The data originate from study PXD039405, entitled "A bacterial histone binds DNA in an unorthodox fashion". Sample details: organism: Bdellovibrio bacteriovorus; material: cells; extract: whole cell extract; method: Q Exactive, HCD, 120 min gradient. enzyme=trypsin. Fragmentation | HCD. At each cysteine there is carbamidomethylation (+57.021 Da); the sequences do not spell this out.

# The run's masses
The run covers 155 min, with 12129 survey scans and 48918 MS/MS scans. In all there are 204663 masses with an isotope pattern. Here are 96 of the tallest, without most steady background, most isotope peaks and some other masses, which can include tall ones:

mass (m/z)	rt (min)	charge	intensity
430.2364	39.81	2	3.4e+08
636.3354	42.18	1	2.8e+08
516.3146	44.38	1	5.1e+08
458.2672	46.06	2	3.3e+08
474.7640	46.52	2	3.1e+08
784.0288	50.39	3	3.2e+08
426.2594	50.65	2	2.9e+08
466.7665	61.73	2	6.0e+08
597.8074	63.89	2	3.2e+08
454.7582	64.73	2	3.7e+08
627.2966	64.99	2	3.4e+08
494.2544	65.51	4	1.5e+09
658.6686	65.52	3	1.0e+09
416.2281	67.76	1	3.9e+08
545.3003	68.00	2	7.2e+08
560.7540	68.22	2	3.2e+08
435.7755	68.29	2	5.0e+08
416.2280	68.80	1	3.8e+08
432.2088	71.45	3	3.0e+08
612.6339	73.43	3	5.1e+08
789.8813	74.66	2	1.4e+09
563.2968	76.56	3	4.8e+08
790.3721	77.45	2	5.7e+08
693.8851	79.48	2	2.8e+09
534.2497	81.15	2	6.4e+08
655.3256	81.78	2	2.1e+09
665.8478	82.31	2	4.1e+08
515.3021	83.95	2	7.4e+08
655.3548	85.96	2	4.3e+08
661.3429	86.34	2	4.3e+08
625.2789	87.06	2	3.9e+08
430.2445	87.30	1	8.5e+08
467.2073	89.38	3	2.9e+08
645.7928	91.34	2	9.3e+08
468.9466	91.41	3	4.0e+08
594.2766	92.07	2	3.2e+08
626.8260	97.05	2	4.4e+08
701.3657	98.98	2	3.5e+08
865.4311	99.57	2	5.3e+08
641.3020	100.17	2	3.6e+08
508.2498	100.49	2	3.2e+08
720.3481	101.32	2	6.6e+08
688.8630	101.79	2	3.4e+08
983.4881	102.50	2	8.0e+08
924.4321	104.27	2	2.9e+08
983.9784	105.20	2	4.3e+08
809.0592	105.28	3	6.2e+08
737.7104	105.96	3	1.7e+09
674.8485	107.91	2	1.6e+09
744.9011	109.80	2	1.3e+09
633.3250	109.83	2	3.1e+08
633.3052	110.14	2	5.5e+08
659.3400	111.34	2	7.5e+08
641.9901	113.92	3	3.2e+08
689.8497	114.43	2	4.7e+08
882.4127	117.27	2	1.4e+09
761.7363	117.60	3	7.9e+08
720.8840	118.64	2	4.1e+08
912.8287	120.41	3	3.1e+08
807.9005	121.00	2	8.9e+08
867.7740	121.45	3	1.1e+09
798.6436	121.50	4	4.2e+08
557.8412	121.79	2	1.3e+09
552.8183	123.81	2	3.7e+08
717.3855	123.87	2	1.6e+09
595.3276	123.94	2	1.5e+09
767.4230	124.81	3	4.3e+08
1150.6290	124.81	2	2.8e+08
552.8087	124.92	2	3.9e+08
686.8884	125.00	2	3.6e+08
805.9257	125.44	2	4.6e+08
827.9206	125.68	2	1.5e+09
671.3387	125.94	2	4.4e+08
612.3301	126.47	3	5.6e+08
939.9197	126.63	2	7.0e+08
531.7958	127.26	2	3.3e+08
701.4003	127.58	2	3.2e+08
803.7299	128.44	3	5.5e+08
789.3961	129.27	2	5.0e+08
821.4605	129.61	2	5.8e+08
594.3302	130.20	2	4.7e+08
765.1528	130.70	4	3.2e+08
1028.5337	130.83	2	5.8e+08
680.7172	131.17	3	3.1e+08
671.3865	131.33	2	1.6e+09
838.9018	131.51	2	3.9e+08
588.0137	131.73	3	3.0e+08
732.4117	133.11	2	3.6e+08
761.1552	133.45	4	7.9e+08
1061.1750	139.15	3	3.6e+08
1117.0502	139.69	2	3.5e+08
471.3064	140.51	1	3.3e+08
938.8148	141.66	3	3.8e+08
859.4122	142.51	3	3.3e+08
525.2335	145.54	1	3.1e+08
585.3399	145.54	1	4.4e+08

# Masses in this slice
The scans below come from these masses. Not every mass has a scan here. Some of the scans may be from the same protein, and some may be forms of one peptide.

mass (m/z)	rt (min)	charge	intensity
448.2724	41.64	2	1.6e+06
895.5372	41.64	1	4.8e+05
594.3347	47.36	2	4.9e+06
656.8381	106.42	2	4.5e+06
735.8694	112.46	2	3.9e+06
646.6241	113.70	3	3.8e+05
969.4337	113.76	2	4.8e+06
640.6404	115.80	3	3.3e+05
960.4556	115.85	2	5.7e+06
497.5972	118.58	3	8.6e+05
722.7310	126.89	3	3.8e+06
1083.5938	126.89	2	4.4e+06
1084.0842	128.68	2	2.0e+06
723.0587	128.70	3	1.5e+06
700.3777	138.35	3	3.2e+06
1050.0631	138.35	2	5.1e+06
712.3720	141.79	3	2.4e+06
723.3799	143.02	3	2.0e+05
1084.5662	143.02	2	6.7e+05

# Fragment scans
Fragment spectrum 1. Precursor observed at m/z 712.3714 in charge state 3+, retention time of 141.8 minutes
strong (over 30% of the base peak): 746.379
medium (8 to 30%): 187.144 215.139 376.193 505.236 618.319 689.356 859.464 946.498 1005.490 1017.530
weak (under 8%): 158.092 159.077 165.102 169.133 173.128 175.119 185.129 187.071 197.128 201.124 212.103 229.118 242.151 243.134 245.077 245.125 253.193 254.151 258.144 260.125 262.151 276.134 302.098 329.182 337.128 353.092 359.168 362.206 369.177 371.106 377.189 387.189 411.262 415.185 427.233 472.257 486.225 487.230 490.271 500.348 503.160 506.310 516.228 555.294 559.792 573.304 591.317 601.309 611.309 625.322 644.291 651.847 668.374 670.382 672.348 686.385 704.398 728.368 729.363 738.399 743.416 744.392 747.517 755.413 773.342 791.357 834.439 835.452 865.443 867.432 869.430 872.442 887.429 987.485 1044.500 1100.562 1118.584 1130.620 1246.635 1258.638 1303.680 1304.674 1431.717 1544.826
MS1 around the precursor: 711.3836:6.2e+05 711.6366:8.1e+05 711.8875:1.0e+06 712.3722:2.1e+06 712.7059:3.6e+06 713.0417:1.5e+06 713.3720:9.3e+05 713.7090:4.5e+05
Likeliest peptide: TIFQTIGEDLASLGALENSR, 99%
Source protein: Phosphoenolpyruvate synthase (ppsA, Q6MIK2)
Ions assigned:
158.092 → y1-NH3
159.077 → internal AS
173.128 → internal SL-CO
175.119 → y1
185.129 → internal LA
187.071 → internal GE
187.144 → a2
197.128 → b2-H2O
201.124 → internal SL
215.139 → b2
229.118 → internal DL
242.151 → internal LGA
243.134 → internal LE
245.077 → internal ED
245.125 → y2-NH3
258.144 → internal SLG
262.151 → y2
276.134 → internal FQ
302.098 → internal GED
329.182 → internal ASLG
359.168 → y3-NH3
362.206 → b3
376.193 → y3
387.189 → internal DLAS
415.185 → internal IGED
472.257 → b4-H2O
487.230 → y4-H2O
490.271 → b4
505.236 → y4
573.304 → b5-H2O
591.317 → b5
618.319 → y5
686.385 → b6-H2O
689.356 → y6
704.398 → b6
728.368 → y7-H2O
729.363 → y7-NH3
743.416 → b7-H2O
744.392 → b7-NH3
746.379 → y7
859.464 → y8
872.442 → b8-H2O
946.498 → y9
987.485 → b9-H2O
1005.490 → b9
1017.530 → y10
1100.562 → b10-H2O
1118.584 → b10
1130.620 → y11
1258.638 → b12-H2O
1431.717 → y14

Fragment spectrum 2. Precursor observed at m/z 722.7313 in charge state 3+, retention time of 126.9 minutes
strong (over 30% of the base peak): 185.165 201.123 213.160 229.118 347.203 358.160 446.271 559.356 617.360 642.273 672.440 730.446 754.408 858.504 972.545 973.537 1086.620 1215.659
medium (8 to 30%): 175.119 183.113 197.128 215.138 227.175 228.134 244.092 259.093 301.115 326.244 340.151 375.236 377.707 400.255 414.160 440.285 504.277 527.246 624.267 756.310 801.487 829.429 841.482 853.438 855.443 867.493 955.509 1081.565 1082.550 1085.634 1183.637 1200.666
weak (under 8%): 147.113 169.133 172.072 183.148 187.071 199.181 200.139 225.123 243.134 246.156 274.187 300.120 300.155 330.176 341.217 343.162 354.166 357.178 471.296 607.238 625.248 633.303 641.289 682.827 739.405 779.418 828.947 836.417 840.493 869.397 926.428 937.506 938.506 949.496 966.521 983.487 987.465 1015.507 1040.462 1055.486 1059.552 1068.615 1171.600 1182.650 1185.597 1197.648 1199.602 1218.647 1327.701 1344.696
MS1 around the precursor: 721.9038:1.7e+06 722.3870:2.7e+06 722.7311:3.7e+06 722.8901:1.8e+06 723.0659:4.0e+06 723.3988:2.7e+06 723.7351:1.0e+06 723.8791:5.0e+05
Likeliest peptide: VIINPSDNLDLNGEILVTAR, 99%
Source protein: Phosphoenolpyruvate synthase (ppsA, Q6MIK2)
Ions assigned:
172.072 → internal NG
175.119 → y1
183.113 → internal VT-H2O
185.165 → a2
187.071 → internal GE
199.181 → internal II-CO
200.139 → internal IN-CO
201.123 → internal VT
213.160 → b2
215.138 → internal EI-CO
225.123 → internal EI-H2O
227.175 → internal II
228.134 → internal IN
229.118 → internal LD
243.134 → internal EI
246.156 → y2
300.120 → internal PSD
300.155 → internal GEI
301.115 → internal NGE
326.244 → b3
330.176 → y3-NH3
341.217 → internal IIN
343.162 → internal DNL
347.203 → y3
414.160 → internal NPSD
440.285 → b4
446.271 → y4
527.246 → internal PSDNL
559.356 → y5
642.273 → internal PSDNLD
672.440 → y6
739.405 → b7
801.487 → y7
836.417 → b8-NH3
840.493 → y8-H2O
841.482 → y8-NH3
853.438 → b8
855.443 → y16-NH3++
858.504 → y8
949.496 → b9-NH3
955.509 → y9-NH3
966.521 → b9
972.545 → y9
1068.615 → y10-NH3
1085.634 → y10
1182.650 → y11-H2O
1183.637 → y11-NH3
1200.666 → y11

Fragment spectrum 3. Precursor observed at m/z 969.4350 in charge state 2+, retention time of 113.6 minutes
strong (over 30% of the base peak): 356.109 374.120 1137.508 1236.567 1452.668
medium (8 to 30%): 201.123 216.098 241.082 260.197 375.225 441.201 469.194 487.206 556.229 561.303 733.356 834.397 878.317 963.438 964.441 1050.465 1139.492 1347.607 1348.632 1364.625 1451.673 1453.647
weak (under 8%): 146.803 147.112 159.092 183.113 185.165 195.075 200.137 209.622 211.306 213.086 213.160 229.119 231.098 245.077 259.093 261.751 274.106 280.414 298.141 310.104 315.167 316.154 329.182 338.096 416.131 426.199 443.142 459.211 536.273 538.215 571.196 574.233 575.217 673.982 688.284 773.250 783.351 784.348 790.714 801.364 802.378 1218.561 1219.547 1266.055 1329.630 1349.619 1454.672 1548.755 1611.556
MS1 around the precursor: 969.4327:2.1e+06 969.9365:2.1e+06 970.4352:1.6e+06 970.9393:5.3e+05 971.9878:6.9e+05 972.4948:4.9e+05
Likeliest peptide: EEDLSQVSSETGDWDLK, 99%
Source protein: Phosphoenolpyruvate synthase (ppsA, Q6MIK2)
Ions assigned:
147.112 → y1
159.092 → imm W
183.113 → internal LS-H2O
201.123 → internal LS
216.098 → internal SQ
229.119 → internal DL
231.098 → a2
241.082 → b2-H2O
245.077 → internal ED
259.093 → b2
260.197 → y2
274.106 → internal TGD
315.167 → internal SQV
329.182 → internal LSQ
356.109 → b3-H2O
374.120 → b3
375.225 → y3
459.211 → a4
469.194 → b4-H2O
487.206 → b4
556.229 → b5-H2O
561.303 → y4
574.233 → b5
733.356 → y6
783.351 → b7-H2O
784.348 → b7-NH3
801.364 → b7
834.397 → y7
963.438 → y8
964.441 → y8 isotope
1050.465 → y9
1137.508 → y10
1218.561 → y11-H2O
1219.547 → y11-NH3
1236.567 → y11
1347.607 → y12-NH3
1364.625 → y12
1451.673 → y13
1452.668 → y13 isotope

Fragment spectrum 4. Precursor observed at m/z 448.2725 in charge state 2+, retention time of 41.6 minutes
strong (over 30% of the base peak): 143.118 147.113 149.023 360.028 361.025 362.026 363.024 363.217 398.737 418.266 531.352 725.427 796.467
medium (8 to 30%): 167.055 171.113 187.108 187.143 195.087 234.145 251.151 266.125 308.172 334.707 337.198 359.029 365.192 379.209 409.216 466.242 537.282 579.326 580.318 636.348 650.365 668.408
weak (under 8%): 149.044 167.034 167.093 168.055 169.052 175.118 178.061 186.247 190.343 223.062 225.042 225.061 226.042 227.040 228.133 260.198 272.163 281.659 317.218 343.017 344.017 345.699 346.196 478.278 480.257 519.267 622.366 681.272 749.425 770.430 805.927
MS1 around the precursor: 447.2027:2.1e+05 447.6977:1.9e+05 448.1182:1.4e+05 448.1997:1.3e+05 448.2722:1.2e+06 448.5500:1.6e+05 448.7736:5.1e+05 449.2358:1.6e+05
Likeliest peptide: VAGHLTGIK, 99%
Source protein: Phosphoenolpyruvate synthase (ppsA, Q6MIK2)
Ions assigned:
143.118 → a2
147.113 → y1
167.093 → internal GH-CO
171.113 → b2
195.087 → internal GH
228.133 → b3
251.151 → internal HL
260.198 → y2
266.125 → internal AGH
272.163 → internal LTG
308.172 → internal GHL
317.218 → y3
334.707 → y6++
337.198 → a4
363.217 → y7++
365.192 → b4
379.209 → internal AGHL
398.737 → y8++
409.216 → internal GHLT
418.266 → y4
478.278 → b5
531.352 → y5
579.326 → b6
636.348 → b7
668.408 → y6
725.427 → y7
749.425 → b8
796.467 → y8

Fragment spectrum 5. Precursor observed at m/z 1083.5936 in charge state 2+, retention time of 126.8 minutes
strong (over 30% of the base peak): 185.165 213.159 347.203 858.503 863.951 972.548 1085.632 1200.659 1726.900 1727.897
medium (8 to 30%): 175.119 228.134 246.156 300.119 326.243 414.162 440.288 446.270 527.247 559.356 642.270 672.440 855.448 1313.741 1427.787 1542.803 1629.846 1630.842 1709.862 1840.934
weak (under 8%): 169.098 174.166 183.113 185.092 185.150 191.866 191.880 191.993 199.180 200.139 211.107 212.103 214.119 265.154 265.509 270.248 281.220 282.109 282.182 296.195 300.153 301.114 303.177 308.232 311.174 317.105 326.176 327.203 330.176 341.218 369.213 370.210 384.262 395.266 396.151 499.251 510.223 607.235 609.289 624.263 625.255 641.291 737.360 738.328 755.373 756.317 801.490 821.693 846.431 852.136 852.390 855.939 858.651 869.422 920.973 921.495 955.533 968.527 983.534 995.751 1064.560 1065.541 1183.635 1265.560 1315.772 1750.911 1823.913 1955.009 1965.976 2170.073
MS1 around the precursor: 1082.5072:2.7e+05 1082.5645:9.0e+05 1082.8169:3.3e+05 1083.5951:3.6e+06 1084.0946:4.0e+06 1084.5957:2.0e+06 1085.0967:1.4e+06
The same neutral mass as scan 2, in a different charge state and at about the same time. Shared peaks include scan 2's y4, y5, y6, y7, y8, y9, y10 and y11.
Likeliest peptide: VIINPSDNLDLNGEILVTAR, 99%
Source protein: Phosphoenolpyruvate synthase (ppsA, Q6MIK2)
Ions assigned:
175.119 → y1
185.092 → internal PS
185.165 → a2
200.139 → internal IN-CO
212.103 → internal NP
213.159 → b2
228.134 → internal IN
246.156 → y2
282.109 → internal PSD-H2O
300.119 → internal PSD
300.153 → internal GEI
301.114 → internal NGE
308.232 → b3-H2O
326.243 → b3
330.176 → y3-NH3
341.218 → internal IIN
347.203 → y3
414.162 → internal NPSD
440.288 → b4
446.270 → y4
527.247 → internal PSDNL
559.356 → y5
642.270 → internal PSDNLD
672.440 → y6
801.490 → y7
855.448 → y16-NH3++
858.503 → y8
863.951 → y16++
920.973 → y17++
972.548 → y9
1085.632 → y10
1183.635 → y11-NH3
1200.659 → y11
1313.741 → y12
1427.787 → y13
1542.803 → y14
1629.846 → y15
1630.842 → y15 isotope
1709.862 → y16-NH3
1726.900 → y16
1727.897 → y16 isotope
1823.913 → y17-NH3
1840.934 → y17

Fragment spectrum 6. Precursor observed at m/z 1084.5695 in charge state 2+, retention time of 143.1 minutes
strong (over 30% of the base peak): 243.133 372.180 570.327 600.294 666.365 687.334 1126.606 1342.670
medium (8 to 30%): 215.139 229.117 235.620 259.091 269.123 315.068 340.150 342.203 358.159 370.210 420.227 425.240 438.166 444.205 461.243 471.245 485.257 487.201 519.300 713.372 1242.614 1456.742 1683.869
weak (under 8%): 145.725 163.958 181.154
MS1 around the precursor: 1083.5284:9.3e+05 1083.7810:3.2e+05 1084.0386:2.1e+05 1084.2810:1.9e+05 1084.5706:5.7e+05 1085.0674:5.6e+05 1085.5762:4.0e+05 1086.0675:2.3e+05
Likeliest peptide: LEEIDLLTDPSYLFVCLK, 90%
Source protein: Phosphoenolpyruvate synthase (ppsA, Q6MIK2)
Ions assigned:
215.139 → a2
229.117 → internal ID
243.133 → b2
259.091 → internal EE
340.150 → internal EID-H2O
342.203 → internal IDL
358.159 → internal EID
372.180 → b3
420.227 → y3
461.243 → internal PSYL
471.245 → internal EIDL
485.257 → b4
487.201 → internal EEID
519.300 → y4
600.294 → b5
666.365 → y5
713.372 → b6
1126.606 → y9
1342.670 → y11
1683.869 → y14

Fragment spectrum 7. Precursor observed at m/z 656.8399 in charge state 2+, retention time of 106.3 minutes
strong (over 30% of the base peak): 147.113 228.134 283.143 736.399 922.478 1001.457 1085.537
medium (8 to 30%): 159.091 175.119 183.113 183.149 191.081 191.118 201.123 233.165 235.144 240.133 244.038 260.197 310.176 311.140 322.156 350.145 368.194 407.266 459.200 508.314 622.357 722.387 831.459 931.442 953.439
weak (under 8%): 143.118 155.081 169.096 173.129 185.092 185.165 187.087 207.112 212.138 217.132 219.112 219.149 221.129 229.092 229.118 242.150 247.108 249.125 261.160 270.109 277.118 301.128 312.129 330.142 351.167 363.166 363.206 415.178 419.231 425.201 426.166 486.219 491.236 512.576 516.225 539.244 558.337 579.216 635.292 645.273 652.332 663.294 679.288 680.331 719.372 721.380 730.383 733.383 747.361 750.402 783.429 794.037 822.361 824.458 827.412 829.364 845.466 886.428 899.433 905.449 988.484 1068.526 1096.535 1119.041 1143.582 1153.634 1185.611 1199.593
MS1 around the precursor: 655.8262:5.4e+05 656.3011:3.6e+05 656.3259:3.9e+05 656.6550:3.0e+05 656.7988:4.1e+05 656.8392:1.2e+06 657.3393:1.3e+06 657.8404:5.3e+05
Likeliest peptide: GAVYWNNTFIK, 99%
Source protein: Phosphoenolpyruvate synthase (ppsA, Q6MIK2)
Ions assigned:
147.113 → y1
159.091 → imm W
221.129 → internal TF-CO
228.134 → b3
229.092 → internal NN
233.165 → internal FI-CO
249.125 → internal TF
260.197 → y2
261.160 → internal FI
301.128 → internal WN
312.129 → internal NNT-H2O
330.142 → internal NNT
363.166 → internal NTF
407.266 → y3
508.314 → y4
622.357 → y5
719.372 → y6-NH3
736.399 → y6
905.449 → y7-NH3
922.478 → y7
1085.537 → y8

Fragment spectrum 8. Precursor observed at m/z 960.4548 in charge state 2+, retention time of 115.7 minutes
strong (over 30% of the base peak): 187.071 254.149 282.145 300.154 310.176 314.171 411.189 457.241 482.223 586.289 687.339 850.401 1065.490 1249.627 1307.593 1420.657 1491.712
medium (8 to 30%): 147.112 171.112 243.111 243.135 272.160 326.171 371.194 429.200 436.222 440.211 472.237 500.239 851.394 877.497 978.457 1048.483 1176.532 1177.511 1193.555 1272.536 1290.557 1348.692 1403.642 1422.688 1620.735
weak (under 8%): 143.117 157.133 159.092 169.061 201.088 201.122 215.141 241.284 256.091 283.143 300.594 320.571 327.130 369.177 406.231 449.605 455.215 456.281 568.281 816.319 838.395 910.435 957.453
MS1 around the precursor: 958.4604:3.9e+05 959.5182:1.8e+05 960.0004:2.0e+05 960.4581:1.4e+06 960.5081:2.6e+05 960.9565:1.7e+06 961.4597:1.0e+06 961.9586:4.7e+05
Likeliest peptide: EGLEALNQSQYTEFYK, 99%
Source protein: Phosphoenolpyruvate synthase (ppsA, Q6MIK2)
Ions assigned:
143.117 → internal GL-CO
147.112 → y1
169.061 → b2-H2O
171.112 → internal GL
187.071 → b2
201.088 → internal EA
215.141 → internal LE-CO
243.111 → internal NQ
243.135 → internal LE
272.160 → a3
282.145 → b3-H2O
300.154 → b3
310.176 → y2
314.171 → internal LEA
371.194 → internal GLEA
411.189 → b4-H2O
429.200 → b4
440.211 → y3-NH3
457.241 → y3
472.237 → a5
482.223 → b5-H2O
500.239 → b5
568.281 → y4-H2O
586.289 → y4
687.339 → y5
838.395 → b8-NH3
850.401 → y6
978.457 → y7
1048.483 → y8-NH3
1065.490 → y8
1176.532 → y9-NH3
1193.555 → y9
1290.557 → y10-NH3
1307.593 → y10
1403.642 → y11-NH3
1420.657 → y11
1491.712 → y12
1620.735 → y13

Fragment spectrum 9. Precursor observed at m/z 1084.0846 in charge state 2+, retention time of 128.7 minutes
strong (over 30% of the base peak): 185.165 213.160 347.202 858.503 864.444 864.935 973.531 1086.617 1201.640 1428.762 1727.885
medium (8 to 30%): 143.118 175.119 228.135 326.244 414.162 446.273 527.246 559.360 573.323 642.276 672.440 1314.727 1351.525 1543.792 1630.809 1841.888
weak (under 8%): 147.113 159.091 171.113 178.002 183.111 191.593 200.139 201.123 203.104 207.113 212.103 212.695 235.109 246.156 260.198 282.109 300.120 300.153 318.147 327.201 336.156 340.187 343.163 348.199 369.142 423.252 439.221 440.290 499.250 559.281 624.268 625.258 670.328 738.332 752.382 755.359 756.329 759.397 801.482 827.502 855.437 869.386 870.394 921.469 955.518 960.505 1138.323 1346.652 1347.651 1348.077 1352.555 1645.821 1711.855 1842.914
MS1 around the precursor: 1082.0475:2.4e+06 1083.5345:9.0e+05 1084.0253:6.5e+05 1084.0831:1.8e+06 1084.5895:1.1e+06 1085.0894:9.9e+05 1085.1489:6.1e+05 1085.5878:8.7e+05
Against scan 5, this peptide measures about 0.98 Da heavier. The peaks in common include that scan's y1, y2, y3, y4, y5, y6, y7 and y8. Moved by the same mass: that scan's y9 to 973.531, y10 to 1086.617, y11 to 1201.640, y12 to 1314.727, y13 to 1428.762.
Likeliest peptide: VIINPSDNLDLN(deam)GEILVTAR, 99%
Source protein: Phosphoenolpyruvate synthase (ppsA, Q6MIK2)
Ions assigned:
175.119 → y1
183.111 → internal VT-H2O
185.165 → a2
200.139 → internal IN-CO
201.123 → internal VT
212.103 → internal NP
213.160 → b2
228.135 → internal IN
246.156 → y2
282.109 → internal PSD-H2O
300.120 → internal PSD
300.153 → internal GEI
326.244 → b3
343.163 → internal DNL
347.202 → y3
414.162 → internal NPSD
440.290 → b4
446.273 → y4
527.246 → internal PSDNL
559.360 → y5
642.276 → internal PSDNLD
672.440 → y6
801.482 → y7
855.437 → y16-H2O++
858.503 → y8
864.444 → y16++
921.469 → y17++
955.518 → y9-H2O
973.531 → y9
1086.617 → y10
1201.640 → y11
1314.727 → y12
1428.762 → y13
1543.792 → y14
1727.885 → y16

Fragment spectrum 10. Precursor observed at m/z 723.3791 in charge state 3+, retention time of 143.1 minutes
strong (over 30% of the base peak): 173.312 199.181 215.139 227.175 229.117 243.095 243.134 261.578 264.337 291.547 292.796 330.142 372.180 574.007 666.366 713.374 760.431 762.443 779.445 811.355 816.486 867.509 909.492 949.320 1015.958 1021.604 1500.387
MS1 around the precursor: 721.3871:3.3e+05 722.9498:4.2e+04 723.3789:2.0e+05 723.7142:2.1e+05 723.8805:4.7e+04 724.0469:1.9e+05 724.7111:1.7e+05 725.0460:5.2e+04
The same neutral mass as scan 6, at another charge and at about the same time. Shared peaks include scan 6's b2, b3, b6 and y5.
Likeliest peptide: LEEIDLLTDPSYLFVCLK, 90%
Source protein: Phosphoenolpyruvate synthase (ppsA, Q6MIK2)
Ions assigned:
215.139 → a2
243.134 → b2
372.180 → b3
666.366 → y5
713.374 → b6
779.445 → y6
909.492 → b8-H2O

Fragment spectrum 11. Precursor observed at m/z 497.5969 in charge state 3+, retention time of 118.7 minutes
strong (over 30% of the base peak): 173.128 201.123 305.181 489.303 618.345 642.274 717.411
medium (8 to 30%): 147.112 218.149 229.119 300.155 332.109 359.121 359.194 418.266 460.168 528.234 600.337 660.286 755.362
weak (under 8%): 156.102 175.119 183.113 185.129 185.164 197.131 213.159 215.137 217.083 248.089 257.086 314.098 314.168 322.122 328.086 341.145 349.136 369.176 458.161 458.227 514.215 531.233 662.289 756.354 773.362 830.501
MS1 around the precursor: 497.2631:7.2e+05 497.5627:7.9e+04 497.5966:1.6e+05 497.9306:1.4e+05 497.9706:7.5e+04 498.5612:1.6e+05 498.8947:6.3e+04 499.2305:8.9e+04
Likeliest peptide: unknown

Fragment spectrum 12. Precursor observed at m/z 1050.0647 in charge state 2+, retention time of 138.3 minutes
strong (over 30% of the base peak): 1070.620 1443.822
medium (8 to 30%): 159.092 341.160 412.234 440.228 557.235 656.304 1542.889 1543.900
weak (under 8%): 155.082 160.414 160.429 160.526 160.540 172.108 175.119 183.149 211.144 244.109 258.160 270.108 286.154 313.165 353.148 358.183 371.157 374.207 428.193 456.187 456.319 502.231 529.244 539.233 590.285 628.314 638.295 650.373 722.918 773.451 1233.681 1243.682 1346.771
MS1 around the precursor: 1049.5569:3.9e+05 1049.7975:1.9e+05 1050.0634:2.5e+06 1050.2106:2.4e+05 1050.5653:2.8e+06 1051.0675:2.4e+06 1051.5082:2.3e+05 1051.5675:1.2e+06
Likeliest peptide: TDPGWVPLYPSISGLLVER, 90%
Source protein: Phosphoenolpyruvate synthase (ppsA, Q6MIK2)
Ions assigned:
155.082 → internal PG
159.092 → imm W
175.119 → y1
183.149 → internal PL-CO
211.144 → internal PL
244.109 → internal GW
270.108 → internal DPG
286.154 → y2-H2O
341.160 → internal PGW
353.148 → b4-H2O
371.157 → b4
374.207 → internal PLY
440.228 → internal PGWV
456.187 → internal DPGW
529.244 → a5
557.235 → b5
638.295 → b6-H2O
656.304 → b6
773.451 → y7
1070.620 → y10
1233.681 → y11
1346.771 → y12
1443.822 → y13
1542.889 → y14
1543.900 → y14 isotope

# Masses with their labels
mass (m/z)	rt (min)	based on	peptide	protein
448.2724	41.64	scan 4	VAGHLTGIK	ppsA
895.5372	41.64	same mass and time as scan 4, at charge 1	VAGHLTGIK	ppsA
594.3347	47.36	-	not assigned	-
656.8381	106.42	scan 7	GAVYWNNTFIK	ppsA
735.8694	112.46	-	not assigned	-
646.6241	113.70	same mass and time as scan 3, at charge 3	EEDLSQVSSETGDWDLK	ppsA
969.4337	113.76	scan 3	EEDLSQVSSETGDWDLK	ppsA
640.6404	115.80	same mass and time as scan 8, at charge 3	EGLEALNQSQYTEFYK	ppsA
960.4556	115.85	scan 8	EGLEALNQSQYTEFYK	ppsA
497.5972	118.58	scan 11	not assigned	-
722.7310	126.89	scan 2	VIINPSDNLDLNGEILVTAR	ppsA
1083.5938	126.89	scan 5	VIINPSDNLDLNGEILVTAR	ppsA
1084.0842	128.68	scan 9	VIINPSDNLDLN(deam)GEILVTAR	ppsA
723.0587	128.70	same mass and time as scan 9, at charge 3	VIINPSDNLDLN(deam)GEILVTAR	ppsA
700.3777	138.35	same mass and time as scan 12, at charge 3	TDPGWVPLYPSISGLLVER	ppsA
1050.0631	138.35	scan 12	TDPGWVPLYPSISGLLVER	ppsA
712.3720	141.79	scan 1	TIFQTIGEDLASLGALENSR	ppsA
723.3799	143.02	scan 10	LEEIDLLTDPSYLFVCLK	ppsA
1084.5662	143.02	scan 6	LEEIDLLTDPSYLFVCLK	ppsA

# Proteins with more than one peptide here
- Scans 1, 2, 3, 4, 5, 6, 7, 8, 9, 10 and 12: 8 peptides of Phosphoenolpyruvate synthase (ppsA, Q6MIK2). These scans cover residues 577-592, 611-628, 655-663, 697-716, 765-792 and 807-845 of its 894 residues.